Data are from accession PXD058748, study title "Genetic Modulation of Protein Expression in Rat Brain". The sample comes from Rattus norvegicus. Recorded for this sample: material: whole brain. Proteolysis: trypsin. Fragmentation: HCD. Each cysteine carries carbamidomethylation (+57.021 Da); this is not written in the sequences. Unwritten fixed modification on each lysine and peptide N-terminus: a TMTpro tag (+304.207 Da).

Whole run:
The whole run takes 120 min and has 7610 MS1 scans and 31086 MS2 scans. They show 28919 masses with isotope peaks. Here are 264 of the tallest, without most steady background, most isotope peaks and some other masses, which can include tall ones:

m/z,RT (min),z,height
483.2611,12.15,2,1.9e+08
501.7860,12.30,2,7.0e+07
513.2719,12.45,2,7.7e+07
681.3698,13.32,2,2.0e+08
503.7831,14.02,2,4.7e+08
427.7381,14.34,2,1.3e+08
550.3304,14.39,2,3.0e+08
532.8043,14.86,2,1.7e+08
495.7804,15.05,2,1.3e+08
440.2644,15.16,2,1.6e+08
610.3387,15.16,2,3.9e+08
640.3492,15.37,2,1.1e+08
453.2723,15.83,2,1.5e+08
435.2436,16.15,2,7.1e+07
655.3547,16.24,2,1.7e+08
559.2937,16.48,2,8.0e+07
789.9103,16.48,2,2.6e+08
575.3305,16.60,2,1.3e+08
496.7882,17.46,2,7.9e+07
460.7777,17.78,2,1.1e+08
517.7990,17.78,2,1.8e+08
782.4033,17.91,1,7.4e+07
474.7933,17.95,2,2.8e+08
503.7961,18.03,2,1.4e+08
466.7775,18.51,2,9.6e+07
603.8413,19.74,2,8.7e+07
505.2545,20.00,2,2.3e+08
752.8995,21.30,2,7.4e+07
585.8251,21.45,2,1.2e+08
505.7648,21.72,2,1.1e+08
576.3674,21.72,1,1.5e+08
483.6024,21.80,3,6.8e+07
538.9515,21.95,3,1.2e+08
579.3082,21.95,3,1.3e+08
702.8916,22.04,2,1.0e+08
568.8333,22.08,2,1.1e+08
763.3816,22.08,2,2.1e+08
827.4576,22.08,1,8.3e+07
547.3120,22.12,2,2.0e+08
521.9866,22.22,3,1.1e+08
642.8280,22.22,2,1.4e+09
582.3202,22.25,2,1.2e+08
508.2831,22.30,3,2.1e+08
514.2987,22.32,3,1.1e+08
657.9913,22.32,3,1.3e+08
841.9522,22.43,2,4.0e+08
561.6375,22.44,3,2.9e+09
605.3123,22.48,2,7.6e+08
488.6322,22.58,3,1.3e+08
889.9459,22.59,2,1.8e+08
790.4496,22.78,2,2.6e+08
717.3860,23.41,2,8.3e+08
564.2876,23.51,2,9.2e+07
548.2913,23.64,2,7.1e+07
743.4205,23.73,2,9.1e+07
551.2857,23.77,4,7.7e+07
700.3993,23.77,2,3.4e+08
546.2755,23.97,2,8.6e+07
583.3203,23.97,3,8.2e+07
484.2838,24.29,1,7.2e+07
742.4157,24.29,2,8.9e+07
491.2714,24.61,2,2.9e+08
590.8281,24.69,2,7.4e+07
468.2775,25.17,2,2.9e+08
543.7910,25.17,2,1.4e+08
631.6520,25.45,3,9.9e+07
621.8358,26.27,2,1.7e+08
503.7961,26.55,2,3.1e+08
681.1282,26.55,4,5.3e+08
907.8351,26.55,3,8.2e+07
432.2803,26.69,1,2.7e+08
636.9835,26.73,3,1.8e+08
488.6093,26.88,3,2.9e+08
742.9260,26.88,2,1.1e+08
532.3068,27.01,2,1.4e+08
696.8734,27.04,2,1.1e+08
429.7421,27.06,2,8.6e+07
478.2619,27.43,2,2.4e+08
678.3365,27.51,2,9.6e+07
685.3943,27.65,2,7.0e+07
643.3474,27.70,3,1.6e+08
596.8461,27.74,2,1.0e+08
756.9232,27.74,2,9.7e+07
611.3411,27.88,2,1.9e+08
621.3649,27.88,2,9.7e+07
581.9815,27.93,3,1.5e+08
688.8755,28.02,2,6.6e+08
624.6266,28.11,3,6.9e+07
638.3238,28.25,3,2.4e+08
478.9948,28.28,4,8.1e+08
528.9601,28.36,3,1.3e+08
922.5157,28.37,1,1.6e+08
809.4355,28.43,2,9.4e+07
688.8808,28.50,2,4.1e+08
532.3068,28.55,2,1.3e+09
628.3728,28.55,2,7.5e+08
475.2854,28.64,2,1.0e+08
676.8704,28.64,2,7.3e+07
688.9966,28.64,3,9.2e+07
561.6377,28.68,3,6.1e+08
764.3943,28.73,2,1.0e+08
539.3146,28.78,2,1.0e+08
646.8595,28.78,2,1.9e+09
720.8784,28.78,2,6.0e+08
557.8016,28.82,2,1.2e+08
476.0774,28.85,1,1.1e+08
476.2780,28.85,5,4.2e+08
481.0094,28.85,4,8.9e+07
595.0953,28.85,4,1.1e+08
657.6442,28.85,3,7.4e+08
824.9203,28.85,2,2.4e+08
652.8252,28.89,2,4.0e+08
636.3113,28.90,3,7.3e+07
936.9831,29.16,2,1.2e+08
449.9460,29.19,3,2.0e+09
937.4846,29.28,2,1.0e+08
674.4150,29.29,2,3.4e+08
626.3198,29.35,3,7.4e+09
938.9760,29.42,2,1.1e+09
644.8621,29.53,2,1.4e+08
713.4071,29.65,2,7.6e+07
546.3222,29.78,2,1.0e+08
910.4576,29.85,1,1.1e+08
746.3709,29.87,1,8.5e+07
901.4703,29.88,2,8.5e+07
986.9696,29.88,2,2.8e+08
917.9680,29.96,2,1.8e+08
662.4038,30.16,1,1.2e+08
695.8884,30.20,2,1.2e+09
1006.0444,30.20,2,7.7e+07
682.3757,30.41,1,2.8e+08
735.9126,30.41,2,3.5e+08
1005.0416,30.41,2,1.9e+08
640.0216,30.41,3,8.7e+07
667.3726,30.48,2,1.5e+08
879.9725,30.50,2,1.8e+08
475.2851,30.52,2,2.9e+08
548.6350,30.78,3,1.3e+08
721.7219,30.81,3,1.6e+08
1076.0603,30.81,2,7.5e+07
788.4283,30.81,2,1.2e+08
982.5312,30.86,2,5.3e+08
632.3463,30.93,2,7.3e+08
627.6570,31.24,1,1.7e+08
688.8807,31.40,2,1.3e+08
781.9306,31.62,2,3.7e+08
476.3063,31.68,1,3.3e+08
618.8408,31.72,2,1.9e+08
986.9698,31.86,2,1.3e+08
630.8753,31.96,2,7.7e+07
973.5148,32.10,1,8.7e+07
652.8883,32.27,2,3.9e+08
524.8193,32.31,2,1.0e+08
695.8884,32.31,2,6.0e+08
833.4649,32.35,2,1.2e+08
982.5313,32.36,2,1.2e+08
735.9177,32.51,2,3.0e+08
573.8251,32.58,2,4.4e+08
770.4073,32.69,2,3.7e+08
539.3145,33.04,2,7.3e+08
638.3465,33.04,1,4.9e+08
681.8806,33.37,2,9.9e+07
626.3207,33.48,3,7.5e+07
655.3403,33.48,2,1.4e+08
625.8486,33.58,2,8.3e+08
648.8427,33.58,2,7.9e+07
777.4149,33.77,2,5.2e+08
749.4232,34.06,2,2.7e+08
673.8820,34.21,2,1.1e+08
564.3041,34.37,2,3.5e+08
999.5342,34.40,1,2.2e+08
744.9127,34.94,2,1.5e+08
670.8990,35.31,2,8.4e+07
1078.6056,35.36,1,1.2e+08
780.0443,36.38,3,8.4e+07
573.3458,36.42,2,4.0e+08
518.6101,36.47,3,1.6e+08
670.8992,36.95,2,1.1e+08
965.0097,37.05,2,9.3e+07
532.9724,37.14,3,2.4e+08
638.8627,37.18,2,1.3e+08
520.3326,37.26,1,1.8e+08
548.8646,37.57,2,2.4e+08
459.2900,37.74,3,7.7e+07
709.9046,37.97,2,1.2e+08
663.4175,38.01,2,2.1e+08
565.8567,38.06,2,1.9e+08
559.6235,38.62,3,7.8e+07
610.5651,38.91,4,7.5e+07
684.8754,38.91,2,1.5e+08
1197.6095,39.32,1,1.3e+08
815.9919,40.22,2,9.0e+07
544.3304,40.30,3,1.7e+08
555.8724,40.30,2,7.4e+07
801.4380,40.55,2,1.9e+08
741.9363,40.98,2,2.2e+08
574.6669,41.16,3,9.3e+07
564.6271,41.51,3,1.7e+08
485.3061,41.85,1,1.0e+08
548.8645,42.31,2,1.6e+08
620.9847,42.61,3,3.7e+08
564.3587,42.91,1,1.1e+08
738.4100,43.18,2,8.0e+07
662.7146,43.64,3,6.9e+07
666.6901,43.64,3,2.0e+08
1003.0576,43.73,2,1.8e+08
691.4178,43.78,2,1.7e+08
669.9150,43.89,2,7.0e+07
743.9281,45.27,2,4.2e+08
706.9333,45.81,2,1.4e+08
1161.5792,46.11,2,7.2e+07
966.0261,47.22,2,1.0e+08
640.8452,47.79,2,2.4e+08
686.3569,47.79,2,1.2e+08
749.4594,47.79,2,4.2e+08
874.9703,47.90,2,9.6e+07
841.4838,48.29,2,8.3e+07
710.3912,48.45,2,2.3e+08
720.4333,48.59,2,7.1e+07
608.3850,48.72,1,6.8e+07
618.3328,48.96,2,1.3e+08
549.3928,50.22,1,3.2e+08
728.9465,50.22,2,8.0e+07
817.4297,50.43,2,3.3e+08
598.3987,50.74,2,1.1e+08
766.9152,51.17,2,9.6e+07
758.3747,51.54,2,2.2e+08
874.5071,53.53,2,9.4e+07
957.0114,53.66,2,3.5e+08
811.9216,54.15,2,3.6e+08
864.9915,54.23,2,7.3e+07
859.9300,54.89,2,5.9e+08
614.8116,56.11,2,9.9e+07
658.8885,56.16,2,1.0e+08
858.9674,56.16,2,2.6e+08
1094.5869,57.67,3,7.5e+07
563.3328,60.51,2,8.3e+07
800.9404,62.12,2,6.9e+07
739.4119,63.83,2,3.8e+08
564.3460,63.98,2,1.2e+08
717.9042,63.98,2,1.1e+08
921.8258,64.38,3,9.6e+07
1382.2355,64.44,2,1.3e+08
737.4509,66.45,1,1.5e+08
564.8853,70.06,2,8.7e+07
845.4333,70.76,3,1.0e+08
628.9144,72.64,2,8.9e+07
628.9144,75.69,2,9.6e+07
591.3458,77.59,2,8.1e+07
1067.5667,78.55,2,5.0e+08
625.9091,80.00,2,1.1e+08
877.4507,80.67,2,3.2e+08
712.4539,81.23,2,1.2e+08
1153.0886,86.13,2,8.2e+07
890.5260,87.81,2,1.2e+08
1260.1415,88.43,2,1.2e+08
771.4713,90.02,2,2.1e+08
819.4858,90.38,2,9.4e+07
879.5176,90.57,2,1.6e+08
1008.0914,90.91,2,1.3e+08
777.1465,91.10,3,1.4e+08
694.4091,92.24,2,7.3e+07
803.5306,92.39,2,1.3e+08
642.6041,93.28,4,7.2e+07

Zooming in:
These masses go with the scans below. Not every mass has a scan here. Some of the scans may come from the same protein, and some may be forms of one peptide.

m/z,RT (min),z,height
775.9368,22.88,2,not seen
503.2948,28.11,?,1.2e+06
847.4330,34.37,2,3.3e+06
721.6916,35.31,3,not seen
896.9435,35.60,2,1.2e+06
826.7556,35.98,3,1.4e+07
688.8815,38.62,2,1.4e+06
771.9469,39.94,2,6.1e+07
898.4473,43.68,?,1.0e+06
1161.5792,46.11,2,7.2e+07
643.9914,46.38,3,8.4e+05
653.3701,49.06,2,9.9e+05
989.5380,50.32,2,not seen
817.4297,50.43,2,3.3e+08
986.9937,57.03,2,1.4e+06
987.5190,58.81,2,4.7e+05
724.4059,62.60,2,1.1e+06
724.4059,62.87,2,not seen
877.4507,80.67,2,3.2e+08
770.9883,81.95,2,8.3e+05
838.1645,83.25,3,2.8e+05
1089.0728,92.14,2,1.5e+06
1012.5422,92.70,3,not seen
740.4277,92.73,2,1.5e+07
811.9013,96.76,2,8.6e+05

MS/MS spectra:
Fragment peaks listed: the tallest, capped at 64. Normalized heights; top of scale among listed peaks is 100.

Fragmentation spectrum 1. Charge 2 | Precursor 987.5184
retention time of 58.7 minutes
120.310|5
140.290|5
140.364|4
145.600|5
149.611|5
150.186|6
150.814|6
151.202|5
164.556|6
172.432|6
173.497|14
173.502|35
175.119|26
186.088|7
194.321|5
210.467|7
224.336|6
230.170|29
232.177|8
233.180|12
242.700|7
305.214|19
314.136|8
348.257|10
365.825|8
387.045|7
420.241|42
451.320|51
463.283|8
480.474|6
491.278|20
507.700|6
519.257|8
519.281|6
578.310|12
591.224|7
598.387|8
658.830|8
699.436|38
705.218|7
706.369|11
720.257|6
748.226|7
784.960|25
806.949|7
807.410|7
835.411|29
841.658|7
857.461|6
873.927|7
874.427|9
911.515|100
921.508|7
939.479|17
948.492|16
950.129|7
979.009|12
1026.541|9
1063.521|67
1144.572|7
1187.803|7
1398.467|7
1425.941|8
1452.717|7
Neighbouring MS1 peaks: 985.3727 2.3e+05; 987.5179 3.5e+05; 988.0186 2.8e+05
Matched peaks: y(1) +K 451.320, y(2) +F 598.387, y(3) +T 699.436, y(5) +PD 911.515, y(6) +D 1026.541, b(1) +D 420.241, b(2) +A 491.278, b(3) +S 578.310, b(4) +Q 706.369, b(5) +E 835.411, b(6) +L 948.492, b(7) +D 1063.521, a(2) 463.283, p-NH3(2+) 979.009, int PDT 314.136, cleaved tag 305.214
Rank 1: DASQELDPDTFK, 0.99
Protein: Islet cell autoantigen 1-like protein (Ica1l, Q6RUG5)

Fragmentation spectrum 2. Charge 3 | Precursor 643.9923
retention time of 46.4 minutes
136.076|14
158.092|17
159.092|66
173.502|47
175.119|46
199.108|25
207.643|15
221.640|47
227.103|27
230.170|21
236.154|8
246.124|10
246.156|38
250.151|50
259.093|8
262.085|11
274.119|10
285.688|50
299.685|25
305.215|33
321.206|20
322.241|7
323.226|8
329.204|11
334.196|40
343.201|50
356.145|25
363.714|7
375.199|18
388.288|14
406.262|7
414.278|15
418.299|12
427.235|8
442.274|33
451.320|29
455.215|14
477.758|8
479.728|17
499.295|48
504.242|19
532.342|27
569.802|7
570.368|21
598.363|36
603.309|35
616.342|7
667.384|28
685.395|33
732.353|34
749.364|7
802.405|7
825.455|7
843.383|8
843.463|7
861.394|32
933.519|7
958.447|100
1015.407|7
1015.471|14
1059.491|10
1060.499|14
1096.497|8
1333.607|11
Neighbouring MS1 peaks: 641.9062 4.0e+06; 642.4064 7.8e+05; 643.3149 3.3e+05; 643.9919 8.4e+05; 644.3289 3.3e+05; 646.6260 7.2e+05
Matched peaks: y(1) +R 175.119, y(2) +A 246.156, y(3) +E 375.199, y(4) +E 504.242, y(5) +V 603.309, y(6) +E 732.353, y(7) +E 861.394, y(8) +P 958.447, y(8)(2+) 479.728, y(9) +T 1059.491, b(1) +H 442.274, b(1)(2+) 221.640, b(2) +G 499.295, b(2)(2+) 250.151, b(3) +V 598.363, b(3)(2+) 299.685, b(4) +S 685.395, b(4)(2+) 343.201, y(1)-NH3 158.092, y(7)-H2O 843.383, b(4)-H2O 667.384, b(4)-H2O(2+) 334.196, b(5)-H2O(2+) 427.235, b(6)-H2O(2+) 477.758, a(1) 414.278, a(3) 570.368, int TP 199.108, int PE 227.103, int SW-CO 246.124, int EE 259.093, int SW 274.119, int PEE 356.145, int PEEV 455.215, immonium W 159.092, cleaved tag 305.215, y(9) M+1 1060.499
Rank 1: HGVSWTPEEVEEAR, 0.99
Protein: Zinc fingers and homeoboxes protein 1 (Zhx1, Q8R515)

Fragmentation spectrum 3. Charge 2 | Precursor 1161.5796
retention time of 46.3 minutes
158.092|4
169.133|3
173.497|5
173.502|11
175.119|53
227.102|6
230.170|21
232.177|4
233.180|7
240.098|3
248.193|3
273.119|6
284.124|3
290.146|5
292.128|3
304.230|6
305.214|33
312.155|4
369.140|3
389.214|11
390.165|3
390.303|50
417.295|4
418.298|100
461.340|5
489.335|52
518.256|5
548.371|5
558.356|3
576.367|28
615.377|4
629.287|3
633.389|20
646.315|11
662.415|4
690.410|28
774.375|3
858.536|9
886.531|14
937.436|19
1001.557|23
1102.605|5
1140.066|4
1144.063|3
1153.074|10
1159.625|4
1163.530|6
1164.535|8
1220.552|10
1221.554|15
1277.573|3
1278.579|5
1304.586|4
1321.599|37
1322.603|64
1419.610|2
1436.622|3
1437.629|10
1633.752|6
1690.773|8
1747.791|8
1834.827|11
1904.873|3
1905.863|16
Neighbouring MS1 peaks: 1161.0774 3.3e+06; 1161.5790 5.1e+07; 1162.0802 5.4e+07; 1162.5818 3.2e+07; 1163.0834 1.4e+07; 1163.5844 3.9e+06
Matched peaks: y(1) +R 175.119, y(2) +D 290.146, y(3) +V 389.214, y(4) +E 518.256, y(5) +Q 646.315, y(6) +Q 774.375, y(7) +Y 937.436, y(9) +PE 1163.530, y(10) +G 1220.552, y(11) +T 1321.599, y(12) +D 1436.622, y(18) 1904.873, b(1) +L 418.298, b(2) +A 489.335, b(3) +S 576.367, b(4) +G 633.389, b(5) +G 690.410, b(7) +PV 886.531, b(8) +D 1001.557, b(9) +T 1102.605, b(10) +G 1159.625, y(1)-NH3 158.092, y(2)-NH3 273.119, y(5)-NH3 629.287, y(11)-NH3 1304.586, y(12)-NH3 1419.610, b(3)-H2O 558.356, b(4)-H2O 615.377, a(1) 390.303, a(2) 461.340, a(3) 548.371, a(5) 662.415, a(7) 858.536, p-NH3(2+) 1153.074, int PE 227.102, int GPE 284.124, int YQ 292.128, int PVD 312.155, int PEY 390.165, cleaved tag 305.214, y(10) M+1 1221.554
Rank 1: LASGGPVDTGPEYQQEVDR, 0.99
Protein: ATP synthase peripheral stalk subunit F6, mitochondrial (Atp5pf, P21571)

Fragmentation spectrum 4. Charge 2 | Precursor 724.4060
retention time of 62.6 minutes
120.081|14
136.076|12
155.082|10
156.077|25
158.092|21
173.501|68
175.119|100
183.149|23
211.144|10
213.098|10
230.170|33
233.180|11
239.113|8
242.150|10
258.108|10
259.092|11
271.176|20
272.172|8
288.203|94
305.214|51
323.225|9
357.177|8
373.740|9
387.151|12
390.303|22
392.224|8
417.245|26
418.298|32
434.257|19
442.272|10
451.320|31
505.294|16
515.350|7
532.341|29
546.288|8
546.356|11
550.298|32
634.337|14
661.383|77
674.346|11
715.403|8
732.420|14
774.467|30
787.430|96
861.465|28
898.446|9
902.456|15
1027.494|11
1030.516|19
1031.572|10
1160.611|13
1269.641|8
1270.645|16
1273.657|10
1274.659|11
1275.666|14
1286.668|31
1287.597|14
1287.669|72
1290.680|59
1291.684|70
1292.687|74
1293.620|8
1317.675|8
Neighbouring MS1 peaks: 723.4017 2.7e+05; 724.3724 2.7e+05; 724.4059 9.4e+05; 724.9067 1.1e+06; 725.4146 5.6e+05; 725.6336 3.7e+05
Matched peaks: y(1) +R 175.119, y(2) +I 288.203, y(3) +E 417.245, y(4) +E 546.288, y(5) +Q 674.346, y(6) +I 787.430, y(7) +D 902.456, y(8) +Q 1030.516, b(1) +L 418.298, b(2) +Q 546.356, b(3) +D 661.383, b(4) +I 774.467, b(6) +QE 1031.572, b(7) +E 1160.611, y(1)-NH3 158.092, y(2)-NH3 271.176, a(1) 390.303, p-H2O(2+) 715.403, int QDI 357.177, int QEE 387.151, cleaved tag 305.214
Rank 1: LQDIQEEIR, 0.99
Protein: Spectrin repeat containing nuclear envelope protein 1 (Syne1, A0ABK0LEP2)

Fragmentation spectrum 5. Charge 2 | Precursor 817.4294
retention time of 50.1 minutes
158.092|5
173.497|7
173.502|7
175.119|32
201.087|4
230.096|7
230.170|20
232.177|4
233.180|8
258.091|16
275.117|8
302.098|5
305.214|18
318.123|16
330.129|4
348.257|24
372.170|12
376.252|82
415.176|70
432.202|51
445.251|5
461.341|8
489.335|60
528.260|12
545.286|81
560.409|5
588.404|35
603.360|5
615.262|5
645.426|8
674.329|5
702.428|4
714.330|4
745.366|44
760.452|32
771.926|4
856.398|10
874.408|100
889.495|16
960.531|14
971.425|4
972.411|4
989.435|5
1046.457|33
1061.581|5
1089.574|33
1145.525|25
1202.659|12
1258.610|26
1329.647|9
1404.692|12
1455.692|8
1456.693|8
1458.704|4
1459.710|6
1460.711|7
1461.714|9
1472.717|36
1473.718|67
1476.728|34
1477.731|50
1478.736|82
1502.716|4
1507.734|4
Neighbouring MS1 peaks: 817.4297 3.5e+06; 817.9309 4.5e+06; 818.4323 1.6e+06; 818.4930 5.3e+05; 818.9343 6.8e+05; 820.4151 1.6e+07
Matched peaks: y(1) +R 175.119, y(3) +PC 432.202, y(4) +L 545.286, y(5) +E 674.329, y(6) +A 745.366, y(7) +E 874.408, y(8) +D 989.435, y(9) +G 1046.457, y(10) +V 1145.525, y(11) +L 1258.610, b(1) +A 376.252, b(2) +L 489.335, b(3) +V 588.404, b(4) +G 645.426, b(5) +D 760.452, b(6) +E 889.495, b(7) +A 960.531, b(8) +E 1089.574, b(9) +L 1202.659, y(1)-NH3 158.092, y(2)-NH3 318.123, y(3)-NH3 415.176, y(4)-NH3 528.260, y(7)-H2O 856.398, y(8)-H2O 971.425, y(8)-NH3 972.411, a(1) 348.257, a(2) 461.341, a(3) 560.409, a(8) 1061.581, int EA 201.087, int PC-CO 230.096, int PC 258.091, int GDE 302.098, int EAE 330.129, cleaved tag 305.214
Rank 1: ALVGDEAELPCR, 0.99
Protein: Myelin-oligodendrocyte glycoprotein (Mog, Q63345)

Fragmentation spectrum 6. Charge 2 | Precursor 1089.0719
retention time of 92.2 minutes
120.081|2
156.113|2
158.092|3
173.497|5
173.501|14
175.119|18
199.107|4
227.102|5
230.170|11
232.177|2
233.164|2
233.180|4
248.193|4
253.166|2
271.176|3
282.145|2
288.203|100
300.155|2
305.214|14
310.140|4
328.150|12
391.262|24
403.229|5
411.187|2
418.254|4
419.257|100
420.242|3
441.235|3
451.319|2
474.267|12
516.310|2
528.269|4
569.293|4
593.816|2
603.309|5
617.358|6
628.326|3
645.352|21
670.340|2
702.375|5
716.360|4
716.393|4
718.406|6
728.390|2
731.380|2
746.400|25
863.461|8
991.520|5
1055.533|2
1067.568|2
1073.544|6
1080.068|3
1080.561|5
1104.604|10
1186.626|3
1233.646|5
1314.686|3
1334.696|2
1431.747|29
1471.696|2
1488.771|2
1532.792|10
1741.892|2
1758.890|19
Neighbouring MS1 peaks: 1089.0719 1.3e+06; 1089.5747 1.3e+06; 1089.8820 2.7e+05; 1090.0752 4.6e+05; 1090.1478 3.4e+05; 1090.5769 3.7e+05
Matched peaks: y(1) +R 175.119, y(2) +L 288.203, y(3) +D 403.229, y(4) +A 474.267, y(5) +E 603.309, y(6) +I 716.393, y(7) +F 863.461, y(8) +Q 991.520, y(9) +L 1104.604, y(10) +E 1233.646, y(11) +T 1334.696, y(12) +P 1431.747, y(13) +T 1532.792, y(15) +PE 1758.890, b(1) +N 419.257, b(2) +P 516.310, b(3) +E 645.352, b(4) +T 746.400, b(7) +PTE 1073.544, b(8) +L 1186.626, b(9) +Q 1314.686, y(1)-NH3 158.092, y(2)-NH3 271.176, b(3)-NH3 628.326, b(4)-H2O 728.390, b(7)-H2O 1055.533, a(1) 391.262, a(3) 617.358, a(4) 718.406, p-H2O(2+) 1080.068, p-NH3(2+) 1080.561, int TP 199.107, int PE 227.102, int TPT-H2O 282.145, int TPT 300.155, int PET-H2O 310.140, int PET 328.150, int PTEL 441.235, int PTELQ 569.293, int PTELQF 716.360, immonium F 120.081, cleaved tag 305.214
Rank 1: NPETPTELQFIEADLR, 0.99
Protein: Spectrin repeat containing nuclear envelope protein 1 (Syne1, A0ABK0LEP2)

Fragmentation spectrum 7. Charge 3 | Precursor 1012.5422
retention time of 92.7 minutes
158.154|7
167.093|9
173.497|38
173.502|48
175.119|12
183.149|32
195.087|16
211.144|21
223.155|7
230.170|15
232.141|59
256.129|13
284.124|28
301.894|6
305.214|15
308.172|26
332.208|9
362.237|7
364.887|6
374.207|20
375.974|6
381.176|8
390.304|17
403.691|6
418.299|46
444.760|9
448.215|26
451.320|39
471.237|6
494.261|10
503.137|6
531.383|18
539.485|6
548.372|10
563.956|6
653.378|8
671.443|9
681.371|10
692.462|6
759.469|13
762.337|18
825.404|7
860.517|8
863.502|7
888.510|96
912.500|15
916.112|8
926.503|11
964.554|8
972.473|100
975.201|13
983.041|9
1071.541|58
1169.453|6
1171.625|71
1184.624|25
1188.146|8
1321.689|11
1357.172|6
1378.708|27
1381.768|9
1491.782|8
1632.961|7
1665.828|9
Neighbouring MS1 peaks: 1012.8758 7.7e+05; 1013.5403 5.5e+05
Matched peaks: y(1) +R 175.119, y(2) +G 232.141, y(4) +TD 448.215, y(8) 762.337, y(10) +PL 972.473, y(11) +V 1071.541, y(12) +I 1184.624, y(13) +H 1321.689, y(14) +G 1378.708, y(15) +I 1491.782, b(1) +I 418.299, b(2) +L 531.383, b(5) +GGN 759.469, b(6) +E 888.510, b(9) +PGE 1171.625, b(11) +PI 1381.768, b(15)(2+) 926.503, b(16)(2+) +I 983.041, a(1) 390.304, a(6) 860.517, int GH-CO 167.093, int PI-CO 183.149, int GH 195.087, int PI 211.144, int EPG 284.124, int IGH 308.172, int PIY 374.207, int PGEP 381.176, int YIGH 471.237, int PGEPI 494.261, int PIYIGH 681.371, cleaved tag 305.214
Rank 1: ILGGNEPGEPIYIGHIVPLGAADTDGR, 0.99
Protein: Membrane associated guanylate kinase, WW and PDZ domain containing 1 (Magi1, M0R8T1)

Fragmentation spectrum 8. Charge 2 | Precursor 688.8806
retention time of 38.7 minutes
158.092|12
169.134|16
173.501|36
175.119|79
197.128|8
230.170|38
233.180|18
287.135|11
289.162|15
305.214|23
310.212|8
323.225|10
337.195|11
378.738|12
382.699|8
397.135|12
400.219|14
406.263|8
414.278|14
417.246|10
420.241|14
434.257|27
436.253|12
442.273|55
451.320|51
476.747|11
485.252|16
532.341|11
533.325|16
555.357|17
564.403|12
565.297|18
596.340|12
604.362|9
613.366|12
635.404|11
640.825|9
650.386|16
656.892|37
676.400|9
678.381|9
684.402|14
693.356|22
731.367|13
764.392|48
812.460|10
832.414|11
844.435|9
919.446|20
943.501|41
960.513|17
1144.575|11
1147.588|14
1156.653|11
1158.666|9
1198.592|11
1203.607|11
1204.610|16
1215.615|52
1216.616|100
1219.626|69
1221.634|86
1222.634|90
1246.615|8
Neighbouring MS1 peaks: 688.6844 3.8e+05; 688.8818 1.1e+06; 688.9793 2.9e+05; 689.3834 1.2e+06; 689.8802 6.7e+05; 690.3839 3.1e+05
Matched peaks: y(1) +R 175.119, y(3) +IE 417.246, y(5) +PV 613.366, y(6) +A 684.402, y(7) +C 844.435, y(8) +V 943.501, b(1) +E 434.257, b(2) +V 533.325, b(3) +C 693.356, b(4) +A 764.392, b(6) +PV 960.513, y(1)-NH3 158.092, y(2)-NH3 287.135, y(3)-NH3 400.219, y(5)-NH3 596.340, a(1) 406.263, int PVI 310.212, cleaved tag 305.214
Rank 1: EVCAPVIER, 0.99
Protein: E3 ubiquitin-protein ligase HERC2 (Herc2, A0A0G2JUC9)

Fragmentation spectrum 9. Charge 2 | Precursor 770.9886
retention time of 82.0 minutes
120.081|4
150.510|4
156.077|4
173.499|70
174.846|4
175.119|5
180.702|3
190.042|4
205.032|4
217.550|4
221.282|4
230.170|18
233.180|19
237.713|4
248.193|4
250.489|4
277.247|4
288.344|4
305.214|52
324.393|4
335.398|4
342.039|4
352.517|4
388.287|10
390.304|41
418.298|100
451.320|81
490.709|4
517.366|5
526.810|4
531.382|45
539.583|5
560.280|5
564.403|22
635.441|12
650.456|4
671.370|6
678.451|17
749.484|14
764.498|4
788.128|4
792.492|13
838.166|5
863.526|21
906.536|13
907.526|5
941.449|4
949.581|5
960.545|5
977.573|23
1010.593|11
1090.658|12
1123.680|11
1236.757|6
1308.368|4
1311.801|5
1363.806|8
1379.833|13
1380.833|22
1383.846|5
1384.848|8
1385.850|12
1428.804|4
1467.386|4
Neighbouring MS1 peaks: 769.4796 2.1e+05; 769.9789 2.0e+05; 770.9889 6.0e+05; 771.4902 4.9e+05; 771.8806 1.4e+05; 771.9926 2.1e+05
Matched peaks: y(1) +K 451.320, y(2) +I 564.403, y(3) +A 635.441, y(4) +N 749.484, y(5) +N 863.526, y(6) +F 1010.593, y(7) +L 1123.680, b(1) +I 418.298, b(2) +L 531.382, b(3) +F 678.451, b(4) +N 792.492, b(5) +N 906.536, b(6) +A 977.573, b(7) +I 1090.658, b(6)-NH3 960.545, a(1) 390.304, a(3) 650.456, a(4) 764.498, a(6) 949.581, immonium F 120.081, cleaved tag 305.214
Rank 1: ILFNNAIK, 0.99
Protein: Asparagine synthetase [glutamine-hydrolyzing] (Asns, P49088)

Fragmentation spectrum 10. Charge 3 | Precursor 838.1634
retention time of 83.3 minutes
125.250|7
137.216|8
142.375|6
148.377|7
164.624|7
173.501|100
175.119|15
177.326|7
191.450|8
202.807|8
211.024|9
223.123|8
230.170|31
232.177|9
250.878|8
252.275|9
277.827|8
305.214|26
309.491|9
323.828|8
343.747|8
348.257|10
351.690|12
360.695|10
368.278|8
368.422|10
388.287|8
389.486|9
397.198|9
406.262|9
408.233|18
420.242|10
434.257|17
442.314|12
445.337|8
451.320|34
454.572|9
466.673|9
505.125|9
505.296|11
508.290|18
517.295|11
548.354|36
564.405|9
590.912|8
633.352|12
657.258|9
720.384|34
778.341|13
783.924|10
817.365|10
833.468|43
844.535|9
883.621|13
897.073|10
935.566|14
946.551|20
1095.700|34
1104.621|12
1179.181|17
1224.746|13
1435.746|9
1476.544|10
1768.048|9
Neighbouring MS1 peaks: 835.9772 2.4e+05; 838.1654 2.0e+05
Matched peaks: y(1) +K 451.320, y(2) +K 883.621, y(2)(2+) 442.314, y(4) +PD 1095.700, y(4)(2+) 548.354, y(5) +E 1224.746, b(1) +E 434.257, b(2) +A 505.296, b(3) +Q 633.352, b(4) +S 720.384, b(5) +L 833.468, b(6) +I 946.551, b(8) +SA 1104.621, a(1) 406.262, cleaved tag 305.214
Rank 1: EAQSLISAAIEPDKK, 0.99
Protein: Serine and arginine rich splicing factor 11 (Srsf11, A0ABK0LAC0)

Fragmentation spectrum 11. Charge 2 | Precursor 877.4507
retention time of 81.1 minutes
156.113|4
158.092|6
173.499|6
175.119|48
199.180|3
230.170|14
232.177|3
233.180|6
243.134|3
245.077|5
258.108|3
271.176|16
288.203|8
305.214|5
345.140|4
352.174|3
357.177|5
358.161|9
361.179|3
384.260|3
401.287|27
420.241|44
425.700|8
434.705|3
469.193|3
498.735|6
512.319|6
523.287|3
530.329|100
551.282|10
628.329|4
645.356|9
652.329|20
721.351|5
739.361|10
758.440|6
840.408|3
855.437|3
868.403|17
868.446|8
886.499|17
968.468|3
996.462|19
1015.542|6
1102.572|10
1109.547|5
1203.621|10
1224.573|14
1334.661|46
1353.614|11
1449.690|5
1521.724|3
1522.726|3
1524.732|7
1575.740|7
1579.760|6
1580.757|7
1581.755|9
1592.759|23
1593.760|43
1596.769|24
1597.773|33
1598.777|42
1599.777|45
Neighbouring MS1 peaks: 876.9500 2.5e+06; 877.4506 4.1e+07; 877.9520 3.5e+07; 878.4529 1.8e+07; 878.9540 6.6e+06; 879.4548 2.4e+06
Matched peaks: y(1) +R 175.119, y(2) +L 288.203, y(3) +I 401.287, y(4) +E 530.329, y(5) +D 645.356, y(6) +L 758.440, y(7) +Q 886.499, y(8) +E 1015.542, y(9) +S 1102.572, y(10) +T 1203.621, y(11) +M 1334.661, b(1) +D 420.241, b(2) +M 551.282, b(3) +T 652.329, b(4) +S 739.361, b(5) +E 868.403, b(6) +Q 996.462, b(7) +L 1109.547, b(8) +D 1224.573, b(9) +E 1353.614, y(1)-NH3 158.092, y(2)-NH3 271.176, y(3)-NH3 384.260, y(4)-H2O 512.319, y(5)-NH3 628.329, b(4)-H2O 721.351, a(2) 523.287, a(5) 840.408, a(6) 968.468, p-H2O(2+) 868.446, int EI 243.134, int DE 245.077, int EQ 258.108, int SEQ 345.140, int QLD 357.177, int LDE 358.161, cleaved tag 305.214
Rank 1: DMTSEQLDEILR, 0.99
Protein: Sodium/potassium-transporting ATPase subunit alpha-2 (Atp1a2, P06686)

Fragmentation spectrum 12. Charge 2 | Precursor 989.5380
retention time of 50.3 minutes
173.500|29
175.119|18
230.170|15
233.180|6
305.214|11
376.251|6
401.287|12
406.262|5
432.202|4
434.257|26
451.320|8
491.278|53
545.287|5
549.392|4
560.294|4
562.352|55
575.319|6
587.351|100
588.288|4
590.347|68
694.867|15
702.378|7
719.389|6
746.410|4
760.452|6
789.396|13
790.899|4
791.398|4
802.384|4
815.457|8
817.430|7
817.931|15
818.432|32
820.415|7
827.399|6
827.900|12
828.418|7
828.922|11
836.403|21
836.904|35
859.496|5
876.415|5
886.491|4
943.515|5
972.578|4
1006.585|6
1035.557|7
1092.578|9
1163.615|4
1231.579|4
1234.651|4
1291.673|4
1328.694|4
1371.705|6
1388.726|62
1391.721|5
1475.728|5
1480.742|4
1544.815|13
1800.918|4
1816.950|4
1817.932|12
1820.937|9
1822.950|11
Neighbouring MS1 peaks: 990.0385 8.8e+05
Matched peaks: y(1) +R 175.119, y(3) +LL 401.287, y(5) +GE 587.351, y(6) +D 702.378, y(9) +PHV 1035.557, y(10) +G 1092.578, y(11) +A 1163.615, y(12) +A 1234.651, y(13) +G 1291.673, y(14) +P 1388.726, y(14)(2+) 694.867, y(16) +GV 1544.815, b(1) +E 434.257, b(2) +G 491.278, b(3) +V 590.347, b(6) +PGA 815.457, b(7) +A 886.491, b(8) +G 943.515, b(12) 1391.721, b(14)(2+) +GE 789.396, y(14)-NH3 1371.705, a(1) 406.262, a(3) 562.352, cleaved tag 305.214
Rank 1: EGVPGAAGPHVDGELLR, 0.99
Protein: GRIP1-associated protein 1 (Gripap1, Q9JHZ4)

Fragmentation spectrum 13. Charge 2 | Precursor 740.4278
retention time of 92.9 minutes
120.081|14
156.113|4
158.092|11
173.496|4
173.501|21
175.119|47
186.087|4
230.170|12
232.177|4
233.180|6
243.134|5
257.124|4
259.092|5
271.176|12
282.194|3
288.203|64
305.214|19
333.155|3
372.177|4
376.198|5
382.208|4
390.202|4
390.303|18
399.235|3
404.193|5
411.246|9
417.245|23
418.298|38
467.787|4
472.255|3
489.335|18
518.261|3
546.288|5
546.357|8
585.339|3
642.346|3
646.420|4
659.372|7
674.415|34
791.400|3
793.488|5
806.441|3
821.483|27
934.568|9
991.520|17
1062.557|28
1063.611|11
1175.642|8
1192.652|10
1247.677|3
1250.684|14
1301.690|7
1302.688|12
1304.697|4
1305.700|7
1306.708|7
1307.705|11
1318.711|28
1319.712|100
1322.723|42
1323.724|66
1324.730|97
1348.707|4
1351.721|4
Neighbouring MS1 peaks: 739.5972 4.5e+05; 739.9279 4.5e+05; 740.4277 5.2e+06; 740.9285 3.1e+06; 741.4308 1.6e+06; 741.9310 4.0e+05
Matched peaks: y(1) +R 175.119, y(2) +L 288.203, y(3) +E 417.245, y(4) +E 546.288, y(5) +L 659.372, y(6) +F 806.441, y(8) +GQ 991.520, y(9) +A 1062.557, b(1) +L 418.298, b(2) +A 489.335, b(3) +G 546.357, b(4) +Q 674.415, b(5) +F 821.483, b(6) +L 934.568, b(7) +E 1063.611, b(8) +E 1192.652, y(1)-NH3 158.092, y(2)-NH3 271.176, y(3)-H2O 399.235, y(5)-NH3 642.346, a(1) 390.303, a(4) 646.420, a(5) 793.488, int GQ 186.087, int LE 243.134, int AGQ 257.124, int EE 259.092, int GQF 333.155, int LEE 372.177, int FLE 390.202, int AGQF 404.193, int QFLE 518.261, immonium F 120.081, cleaved tag 305.214
Rank 1: LAGQFLEELR, 0.99
Protein: Myelin-oligodendrocyte glycoprotein (Mog, Q63345)

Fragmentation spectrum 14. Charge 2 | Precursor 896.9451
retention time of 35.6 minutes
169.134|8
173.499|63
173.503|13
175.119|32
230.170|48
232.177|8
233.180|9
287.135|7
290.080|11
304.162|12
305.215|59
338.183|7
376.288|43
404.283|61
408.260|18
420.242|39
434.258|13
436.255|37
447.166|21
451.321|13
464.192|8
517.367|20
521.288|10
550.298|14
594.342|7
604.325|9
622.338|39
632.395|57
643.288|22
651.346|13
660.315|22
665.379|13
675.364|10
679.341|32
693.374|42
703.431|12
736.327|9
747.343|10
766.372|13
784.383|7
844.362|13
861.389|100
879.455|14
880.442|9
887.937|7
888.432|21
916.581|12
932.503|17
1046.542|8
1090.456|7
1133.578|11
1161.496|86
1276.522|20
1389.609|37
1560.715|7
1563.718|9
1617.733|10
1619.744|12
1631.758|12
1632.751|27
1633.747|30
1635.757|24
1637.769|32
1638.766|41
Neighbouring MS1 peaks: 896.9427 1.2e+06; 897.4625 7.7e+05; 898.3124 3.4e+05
Matched peaks: y(1) +R 175.119, y(2) +E 304.162, y(3) +C 464.192, y(5) +PV 660.315, y(6) +S 747.343, y(7) +N 861.389, y(9) +ND 1090.456, y(10) +A 1161.496, y(11) +D 1276.522, y(12) +L 1389.609, b(1) +V 404.283, b(2) +L 517.367, b(3) +D 632.395, b(4) +A 703.431, b(6) +ND 932.503, b(7) +N 1046.542, b(8) +S 1133.578, y(2)-NH3 287.135, y(3)-NH3 447.166, y(5)-NH3 643.288, y(7)-NH3 844.362, a(1) 376.288, p-H2O(2+) 887.937, p-NH3(2+) 888.432, int CE 290.080, cleaved tag 305.215
Rank 1: VLDANDNSPVCER, 0.99
Protein: FAT atypical cadherin 1 (Fat1, A0A8I6AQL3)

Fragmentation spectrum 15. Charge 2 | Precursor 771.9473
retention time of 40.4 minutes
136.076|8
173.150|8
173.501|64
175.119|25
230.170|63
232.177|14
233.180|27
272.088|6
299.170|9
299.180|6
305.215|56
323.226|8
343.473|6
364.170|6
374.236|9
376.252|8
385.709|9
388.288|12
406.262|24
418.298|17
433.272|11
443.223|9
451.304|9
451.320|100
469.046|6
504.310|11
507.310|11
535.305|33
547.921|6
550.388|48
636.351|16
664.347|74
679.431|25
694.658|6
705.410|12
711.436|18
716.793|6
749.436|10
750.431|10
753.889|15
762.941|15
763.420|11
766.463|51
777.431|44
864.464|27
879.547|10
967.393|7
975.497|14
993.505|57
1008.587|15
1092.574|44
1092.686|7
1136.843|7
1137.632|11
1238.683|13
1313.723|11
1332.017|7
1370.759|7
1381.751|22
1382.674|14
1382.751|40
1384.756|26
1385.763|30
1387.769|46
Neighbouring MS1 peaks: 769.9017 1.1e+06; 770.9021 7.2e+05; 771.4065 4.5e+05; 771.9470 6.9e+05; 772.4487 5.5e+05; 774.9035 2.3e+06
Matched peaks: y(1) +K 451.320, y(2) +V 550.388, y(3) +E 679.431, y(4) +S 766.463, y(5) +I 879.547, y(6) +E 1008.587, y(7) +E 1137.632, b(1) +T 406.262, b(2) +E 535.305, b(3) +E 664.347, b(4) +I 777.431, b(5) +S 864.464, b(6) +E 993.505, b(7) +V 1092.574, y(4)-NH3 749.436, b(6)-H2O 975.497, a(2) 507.310, a(3) 636.351, p-H2O(2+) 762.941, cleaved tag 305.215
Rank 1: TEEISEVK, 0.99
Protein: Amyloid-beta precursor protein (App, P08592)

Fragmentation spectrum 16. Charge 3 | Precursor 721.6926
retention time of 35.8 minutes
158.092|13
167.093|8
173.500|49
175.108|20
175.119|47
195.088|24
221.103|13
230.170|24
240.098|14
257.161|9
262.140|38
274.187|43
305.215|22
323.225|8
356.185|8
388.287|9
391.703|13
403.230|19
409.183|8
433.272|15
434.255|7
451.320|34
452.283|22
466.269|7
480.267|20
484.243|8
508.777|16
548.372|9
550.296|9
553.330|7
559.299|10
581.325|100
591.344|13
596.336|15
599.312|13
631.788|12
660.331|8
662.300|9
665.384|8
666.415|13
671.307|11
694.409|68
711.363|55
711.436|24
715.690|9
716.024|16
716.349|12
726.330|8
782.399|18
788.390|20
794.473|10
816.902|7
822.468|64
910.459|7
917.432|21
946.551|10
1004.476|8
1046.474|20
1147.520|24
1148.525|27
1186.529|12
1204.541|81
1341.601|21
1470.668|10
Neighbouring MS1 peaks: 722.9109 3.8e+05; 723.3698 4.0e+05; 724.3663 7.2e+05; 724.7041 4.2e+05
Matched peaks: y(1) +R 175.119, y(2) +V 274.187, y(3) +E 403.230, y(5) +QE 660.331, y(6) +Q 788.390, y(7) +E 917.432, y(8) +E 1046.474, y(9) +T 1147.520, y(10) +G 1204.541, y(11) +H 1341.601, y(11)(2+) 671.307, b(1) +F 452.283, b(2) +E 581.325, b(3) +L 694.409, b(4) +Q 822.468, b(5)(2+) +H 480.267, b(6)(2+) +G 508.777, b(7)(2+) +T 559.299, y(1)-NH3 158.092, y(2)-NH3 257.161, y(10)-H2O 1186.529, y(11)-H2O(2+) 662.300, y(12)-H2O(2+) 726.330, b(7)-H2O(2+) 550.296, a(2) 553.330, a(3) 666.415, a(4) 794.473, p-H2O(3+) 715.690, p-NH3(3+) 716.024, int HG-CO 167.093, int HG 195.088, cleaved tag 305.215, y(9) M+1 1148.525
Rank 1: FELQHGTEEQQEEVR, 0.99
Protein: Pre-mRNA-processing factor 6 (Prpf6, A1A5S1)

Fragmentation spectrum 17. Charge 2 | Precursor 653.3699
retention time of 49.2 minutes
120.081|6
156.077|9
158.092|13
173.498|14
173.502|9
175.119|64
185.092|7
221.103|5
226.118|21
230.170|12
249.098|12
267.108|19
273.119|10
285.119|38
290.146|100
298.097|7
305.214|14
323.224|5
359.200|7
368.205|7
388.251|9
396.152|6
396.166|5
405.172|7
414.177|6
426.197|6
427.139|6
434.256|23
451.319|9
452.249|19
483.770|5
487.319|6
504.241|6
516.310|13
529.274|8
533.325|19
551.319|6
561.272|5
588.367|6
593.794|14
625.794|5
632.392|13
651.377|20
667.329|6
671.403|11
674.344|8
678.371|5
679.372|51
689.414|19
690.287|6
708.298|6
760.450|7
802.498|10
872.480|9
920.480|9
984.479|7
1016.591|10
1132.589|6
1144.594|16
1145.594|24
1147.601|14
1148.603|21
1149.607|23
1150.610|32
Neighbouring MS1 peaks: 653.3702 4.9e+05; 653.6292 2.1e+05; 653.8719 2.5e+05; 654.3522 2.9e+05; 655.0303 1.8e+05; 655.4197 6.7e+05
Matched peaks: y(1) +R 175.119, y(2) +D 290.146, y(3) +D 405.172, y(4) +V 504.241, y(6) +GL 674.344, y(8) +VV 872.480, b(1) +E 434.256, b(2) +V 533.325, b(3) +V 632.392, b(4) +G 689.414, b(5) +L 802.498, b(7) +VD 1016.591, y(1)-NH3 158.092, y(2)-NH3 273.119, b(4)-H2O 671.403, cleaved tag 305.214
Rank 1: EVVGLVDDR, 0.99
Protein: Carbohydrate sulfotransferase 2 (rCG_25901, A6I254)

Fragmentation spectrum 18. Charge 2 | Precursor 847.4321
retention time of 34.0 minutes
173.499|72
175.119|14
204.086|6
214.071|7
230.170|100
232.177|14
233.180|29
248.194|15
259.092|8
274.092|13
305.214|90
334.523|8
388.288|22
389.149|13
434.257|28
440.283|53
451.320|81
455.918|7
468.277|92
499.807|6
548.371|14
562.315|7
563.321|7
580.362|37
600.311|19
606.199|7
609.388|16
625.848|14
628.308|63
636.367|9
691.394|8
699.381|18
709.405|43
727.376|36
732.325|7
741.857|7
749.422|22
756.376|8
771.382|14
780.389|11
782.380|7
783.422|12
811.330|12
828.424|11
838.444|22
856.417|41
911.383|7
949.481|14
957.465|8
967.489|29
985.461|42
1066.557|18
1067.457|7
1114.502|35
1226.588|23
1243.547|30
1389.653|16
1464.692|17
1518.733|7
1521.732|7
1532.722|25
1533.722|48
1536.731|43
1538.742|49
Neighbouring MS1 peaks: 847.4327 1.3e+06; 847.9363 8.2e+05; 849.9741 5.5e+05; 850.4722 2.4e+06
Matched peaks: y(1) +K 451.320, y(2) +E 580.362, y(3) +E 709.405, y(4) +E 838.444, y(5) +E 967.489, y(6) +V 1066.557, y(7) +C 1226.588, b(1) +Y 468.277, b(2) +C 628.308, b(3) +V 727.376, b(4) +E 856.417, b(5) +E 985.461, b(6) +E 1114.502, b(7) +E 1243.547, y(3)-H2O 691.394, y(5)-H2O 949.481, a(1) 440.283, a(2) 600.311, a(3) 699.381, a(4) 828.424, a(5) 957.465, int EE 259.092, int CVE 389.149, cleaved tag 305.214
Rank 1: YCVEEEEK, 0.99
Protein: General transcription factor II-I (Gtf2i, Q5U2Y1)

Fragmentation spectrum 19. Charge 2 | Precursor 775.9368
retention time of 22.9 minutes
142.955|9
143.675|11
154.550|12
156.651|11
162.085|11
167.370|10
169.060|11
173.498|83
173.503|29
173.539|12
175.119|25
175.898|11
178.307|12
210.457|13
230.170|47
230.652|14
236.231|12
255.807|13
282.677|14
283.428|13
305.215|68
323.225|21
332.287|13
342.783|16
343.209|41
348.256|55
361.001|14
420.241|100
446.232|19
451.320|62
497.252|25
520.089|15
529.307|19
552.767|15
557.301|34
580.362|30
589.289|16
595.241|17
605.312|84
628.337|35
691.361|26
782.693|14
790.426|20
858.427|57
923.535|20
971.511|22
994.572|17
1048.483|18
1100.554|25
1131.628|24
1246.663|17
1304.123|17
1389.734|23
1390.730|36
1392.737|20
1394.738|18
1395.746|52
Matched peaks: y(1) +K 451.320, y(2) +E 580.362, y(5) +TEI 923.535, y(6) +A 994.572, y(7) +H 1131.628, b(1) +D 420.241, b(2) +H 557.301, b(3) +A 628.337, b(5) +TE 858.427, b(6) +I 971.511, b(7) +E 1100.554, a(2) 529.307, cleaved tag 305.215
Rank 1: DHATEIEK, 0.99
Protein: Spectrin repeat containing nuclear envelope protein 1 (Syne1, A0ABK0LEP2)

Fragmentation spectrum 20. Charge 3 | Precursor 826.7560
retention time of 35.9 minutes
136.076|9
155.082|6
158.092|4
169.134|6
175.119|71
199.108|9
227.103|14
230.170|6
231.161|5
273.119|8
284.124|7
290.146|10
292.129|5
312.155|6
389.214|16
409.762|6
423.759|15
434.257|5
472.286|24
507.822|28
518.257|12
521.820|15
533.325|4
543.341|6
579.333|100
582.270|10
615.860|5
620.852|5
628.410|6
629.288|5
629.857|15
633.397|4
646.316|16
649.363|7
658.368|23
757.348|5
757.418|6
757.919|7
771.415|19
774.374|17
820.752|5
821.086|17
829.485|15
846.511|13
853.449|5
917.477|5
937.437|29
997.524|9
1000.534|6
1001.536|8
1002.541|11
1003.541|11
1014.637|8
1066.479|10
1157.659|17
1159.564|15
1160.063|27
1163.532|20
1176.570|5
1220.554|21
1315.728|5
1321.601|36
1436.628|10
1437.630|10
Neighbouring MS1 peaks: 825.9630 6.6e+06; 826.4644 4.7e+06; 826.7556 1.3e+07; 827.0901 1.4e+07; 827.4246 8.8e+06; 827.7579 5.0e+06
Relative to scan 3, the neutral mass is about 156.10 Da heavier. Shared peaks include scan 3's y(4), y(5), y(6), y(7), y(9), y(10), y(11) and y(12). Shifted by that mass: that scan's b(5) to 846.511 (b(6) here), b(8) to 1157.659 (b(9) here), b(10) to 1315.728 (b(11) here).
Matched peaks: y(1) +R 175.119, y(2) +D 290.146, y(3) +V 389.214, y(4) +E 518.257, y(5) +Q 646.316, y(6) +Q 774.374, y(7) +Y 937.437, y(8) +E 1066.479, y(9) +P 1163.532, y(9)(2+) 582.270, y(10) +G 1220.554, y(11) +T 1321.601, y(12) +D 1436.628, b(1)(2+) +R 231.161, b(6) 846.511, b(6)(2+) 423.759, b(7)(2+) +P 472.286, b(8)(2+) +V 521.820, b(9) +D 1157.659, b(9)(2+) 579.333, b(10)(2+) +T 629.857, b(11) +G 1315.728, b(11)(2+) 658.368, b(13)(2+) +PE 771.415, y(1)-NH3 158.092, y(2)-NH3 273.119, y(5)-NH3 629.288, y(6)-NH3 757.348, b(3)-NH3 628.410, b(6)-NH3 829.485, b(10)-H2O(2+) 620.852, b(11)-H2O(2+) 649.363, p-H2O(3+) 820.752, p-NH3(3+) 821.086, int GP 155.082, int PE-CO 199.108, int PE 227.103, int GPE 284.124, int YQ 292.129, int PVD 312.155, immonium Y 136.076, y(12) M+1 1437.630
Rank 1: RLASGGPVDTGPEYQQEVDR, 0.99
Protein: ATP synthase peripheral stalk subunit F6, mitochondrial (Atp5pf, P21571)

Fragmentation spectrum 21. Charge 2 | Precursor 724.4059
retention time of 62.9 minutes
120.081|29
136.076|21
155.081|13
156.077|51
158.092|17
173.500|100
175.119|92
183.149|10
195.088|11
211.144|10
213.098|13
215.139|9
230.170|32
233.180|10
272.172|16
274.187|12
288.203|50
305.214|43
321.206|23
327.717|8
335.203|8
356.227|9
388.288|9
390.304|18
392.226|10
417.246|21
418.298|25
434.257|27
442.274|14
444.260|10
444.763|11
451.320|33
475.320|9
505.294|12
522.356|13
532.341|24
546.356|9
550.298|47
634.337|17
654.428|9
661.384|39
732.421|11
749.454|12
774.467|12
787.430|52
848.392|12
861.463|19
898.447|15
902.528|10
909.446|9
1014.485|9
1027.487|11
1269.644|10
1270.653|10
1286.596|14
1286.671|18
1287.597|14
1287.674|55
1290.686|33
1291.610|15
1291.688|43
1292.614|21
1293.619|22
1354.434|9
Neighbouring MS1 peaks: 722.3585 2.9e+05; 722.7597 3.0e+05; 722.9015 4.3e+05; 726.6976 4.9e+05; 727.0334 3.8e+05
Same precursor as scan 4 and at about the same time. The peaks in common include that scan's b(1), b(2), b(3), b(4), y(1), y(2), y(3) and y(6).
Matched peaks: y(1) +R 175.119, y(2) +I 288.203, y(3) +E 417.246, y(6) +IQE 787.430, b(1) +L 418.298, b(2) +Q 546.356, b(3) +D 661.384, b(4) +I 774.467, b(5) +Q 902.528, y(1)-NH3 158.092, a(1) 390.304, cleaved tag 305.214
Rank 1: LQDIQEEIR, 0.99
Protein: Spectrin repeat containing nuclear envelope protein 1 (Syne1, A0ABK0LEP2)

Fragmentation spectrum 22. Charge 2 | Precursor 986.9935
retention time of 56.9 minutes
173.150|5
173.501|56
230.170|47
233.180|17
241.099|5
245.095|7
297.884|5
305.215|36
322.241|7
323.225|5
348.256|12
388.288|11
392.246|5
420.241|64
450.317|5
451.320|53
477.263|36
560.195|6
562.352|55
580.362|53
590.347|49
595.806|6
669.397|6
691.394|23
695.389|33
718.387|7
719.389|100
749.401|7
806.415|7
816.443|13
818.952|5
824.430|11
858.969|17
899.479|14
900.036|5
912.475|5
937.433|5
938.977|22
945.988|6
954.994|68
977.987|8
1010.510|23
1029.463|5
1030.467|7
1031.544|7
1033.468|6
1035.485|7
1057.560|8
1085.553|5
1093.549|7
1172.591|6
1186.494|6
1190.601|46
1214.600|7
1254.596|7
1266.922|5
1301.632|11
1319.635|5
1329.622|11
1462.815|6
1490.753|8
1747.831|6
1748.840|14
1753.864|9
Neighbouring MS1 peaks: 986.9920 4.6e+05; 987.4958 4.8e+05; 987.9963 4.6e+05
Matched peaks: y(1) +K 451.320, y(2) +E 580.362, y(3) +D 695.389, y(4) +E 824.430, y(5) +W 1010.510, y(7) +PM(ox) 1254.596, b(1) +D 420.241, b(2) +G 477.263, b(3) +I 590.347, b(4) +E 719.389, b(5) +P 816.443, y(4)-H2O 806.415, y(6)-CH4SO 1093.549, y(7)-CH4SO 1190.601, y(8)-CH4SO 1319.635, b(6)-CH4SO 899.479, b(7)-CH4SO 1085.553, b(8)-CH4SO 1214.600, b(9)-CH4SO 1329.622, a(1) 392.246, a(3) 562.352, a(4) 691.394, p-CH4SO(2+) 954.994, p-H2O(2+) 977.987, int PM(ox) 245.095, int WEDE 560.195, cleaved tag 305.215
Rank 1: DGIEPM(ox)WEDEK, 0.99
Protein: Eukaryotic translation initiation factor 4E (Eif4e, P63074)

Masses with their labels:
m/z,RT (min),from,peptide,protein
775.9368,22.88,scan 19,DHATEIEK,Syne1
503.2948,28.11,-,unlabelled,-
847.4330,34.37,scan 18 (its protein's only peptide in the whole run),YCVEEEEK,Gtf2i (rests on one peptide)
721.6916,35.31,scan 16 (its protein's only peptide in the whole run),FELQHGTEEQQEEVR,Prpf6 (rests on one peptide)
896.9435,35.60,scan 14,VLDANDNSPVCER,Fat1
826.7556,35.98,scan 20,RLASGGPVDTGPEYQQEVDR,Atp5pf
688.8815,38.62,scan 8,EVCAPVIER,Herc2
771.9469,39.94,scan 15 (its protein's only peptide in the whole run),TEEISEVK,App (rests on one peptide)
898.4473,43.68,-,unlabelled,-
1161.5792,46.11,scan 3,LASGGPVDTGPEYQQEVDR,Atp5pf
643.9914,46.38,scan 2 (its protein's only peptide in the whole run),HGVSWTPEEVEEAR,Zhx1 (rests on one peptide)
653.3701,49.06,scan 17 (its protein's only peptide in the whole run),EVVGLVDDR,Carbohydrate sulfotransferase 2 (A6I254) (rests on one peptide)
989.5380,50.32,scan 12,EGVPGAAGPHVDGELLR,Gripap1
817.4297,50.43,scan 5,ALVGDEAELPCR,Mog
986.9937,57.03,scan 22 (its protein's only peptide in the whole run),DGIEPM(ox)WEDEK,Eif4e (rests on one peptide)
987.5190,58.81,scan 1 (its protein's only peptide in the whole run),DASQELDPDTFK,Ica1l (rests on one peptide)
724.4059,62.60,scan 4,LQDIQEEIR,Syne1
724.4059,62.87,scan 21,LQDIQEEIR,Syne1
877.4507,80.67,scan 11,DMTSEQLDEILR,Atp1a2
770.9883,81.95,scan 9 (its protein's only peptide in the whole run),ILFNNAIK,Asns (rests on one peptide)
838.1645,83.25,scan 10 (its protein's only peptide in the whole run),EAQSLISAAIEPDKK,Srsf11 (rests on one peptide)
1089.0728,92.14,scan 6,NPETPTELQFIEADLR,Syne1
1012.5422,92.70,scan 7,ILGGNEPGEPIYIGHIVPLGAADTDGR,Magi1
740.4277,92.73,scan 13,LAGQFLEELR,Mog
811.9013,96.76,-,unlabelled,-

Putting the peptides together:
- Scans 3 and 20: 2 peptides of ATP synthase peripheral stalk subunit F6, mitochondrial (Atp5pf, P21571). These scans cover residues 54-73 of its 108 residues.
- Scans 4, 6, 19 and 21: 3 peptides of Spectrin repeat containing nuclear envelope protein 1 (Syne1, A0ABK0LEP2). These scans cover residues 1796-1803, 2255-2270 and 4905-4913 of its 8820 residues.
- Scans 5 and 13: 2 peptides of Myelin-oligodendrocyte glycoprotein (Mog, Q63345). These scans cover residues 41-52 and 233-242 of its 245 residues.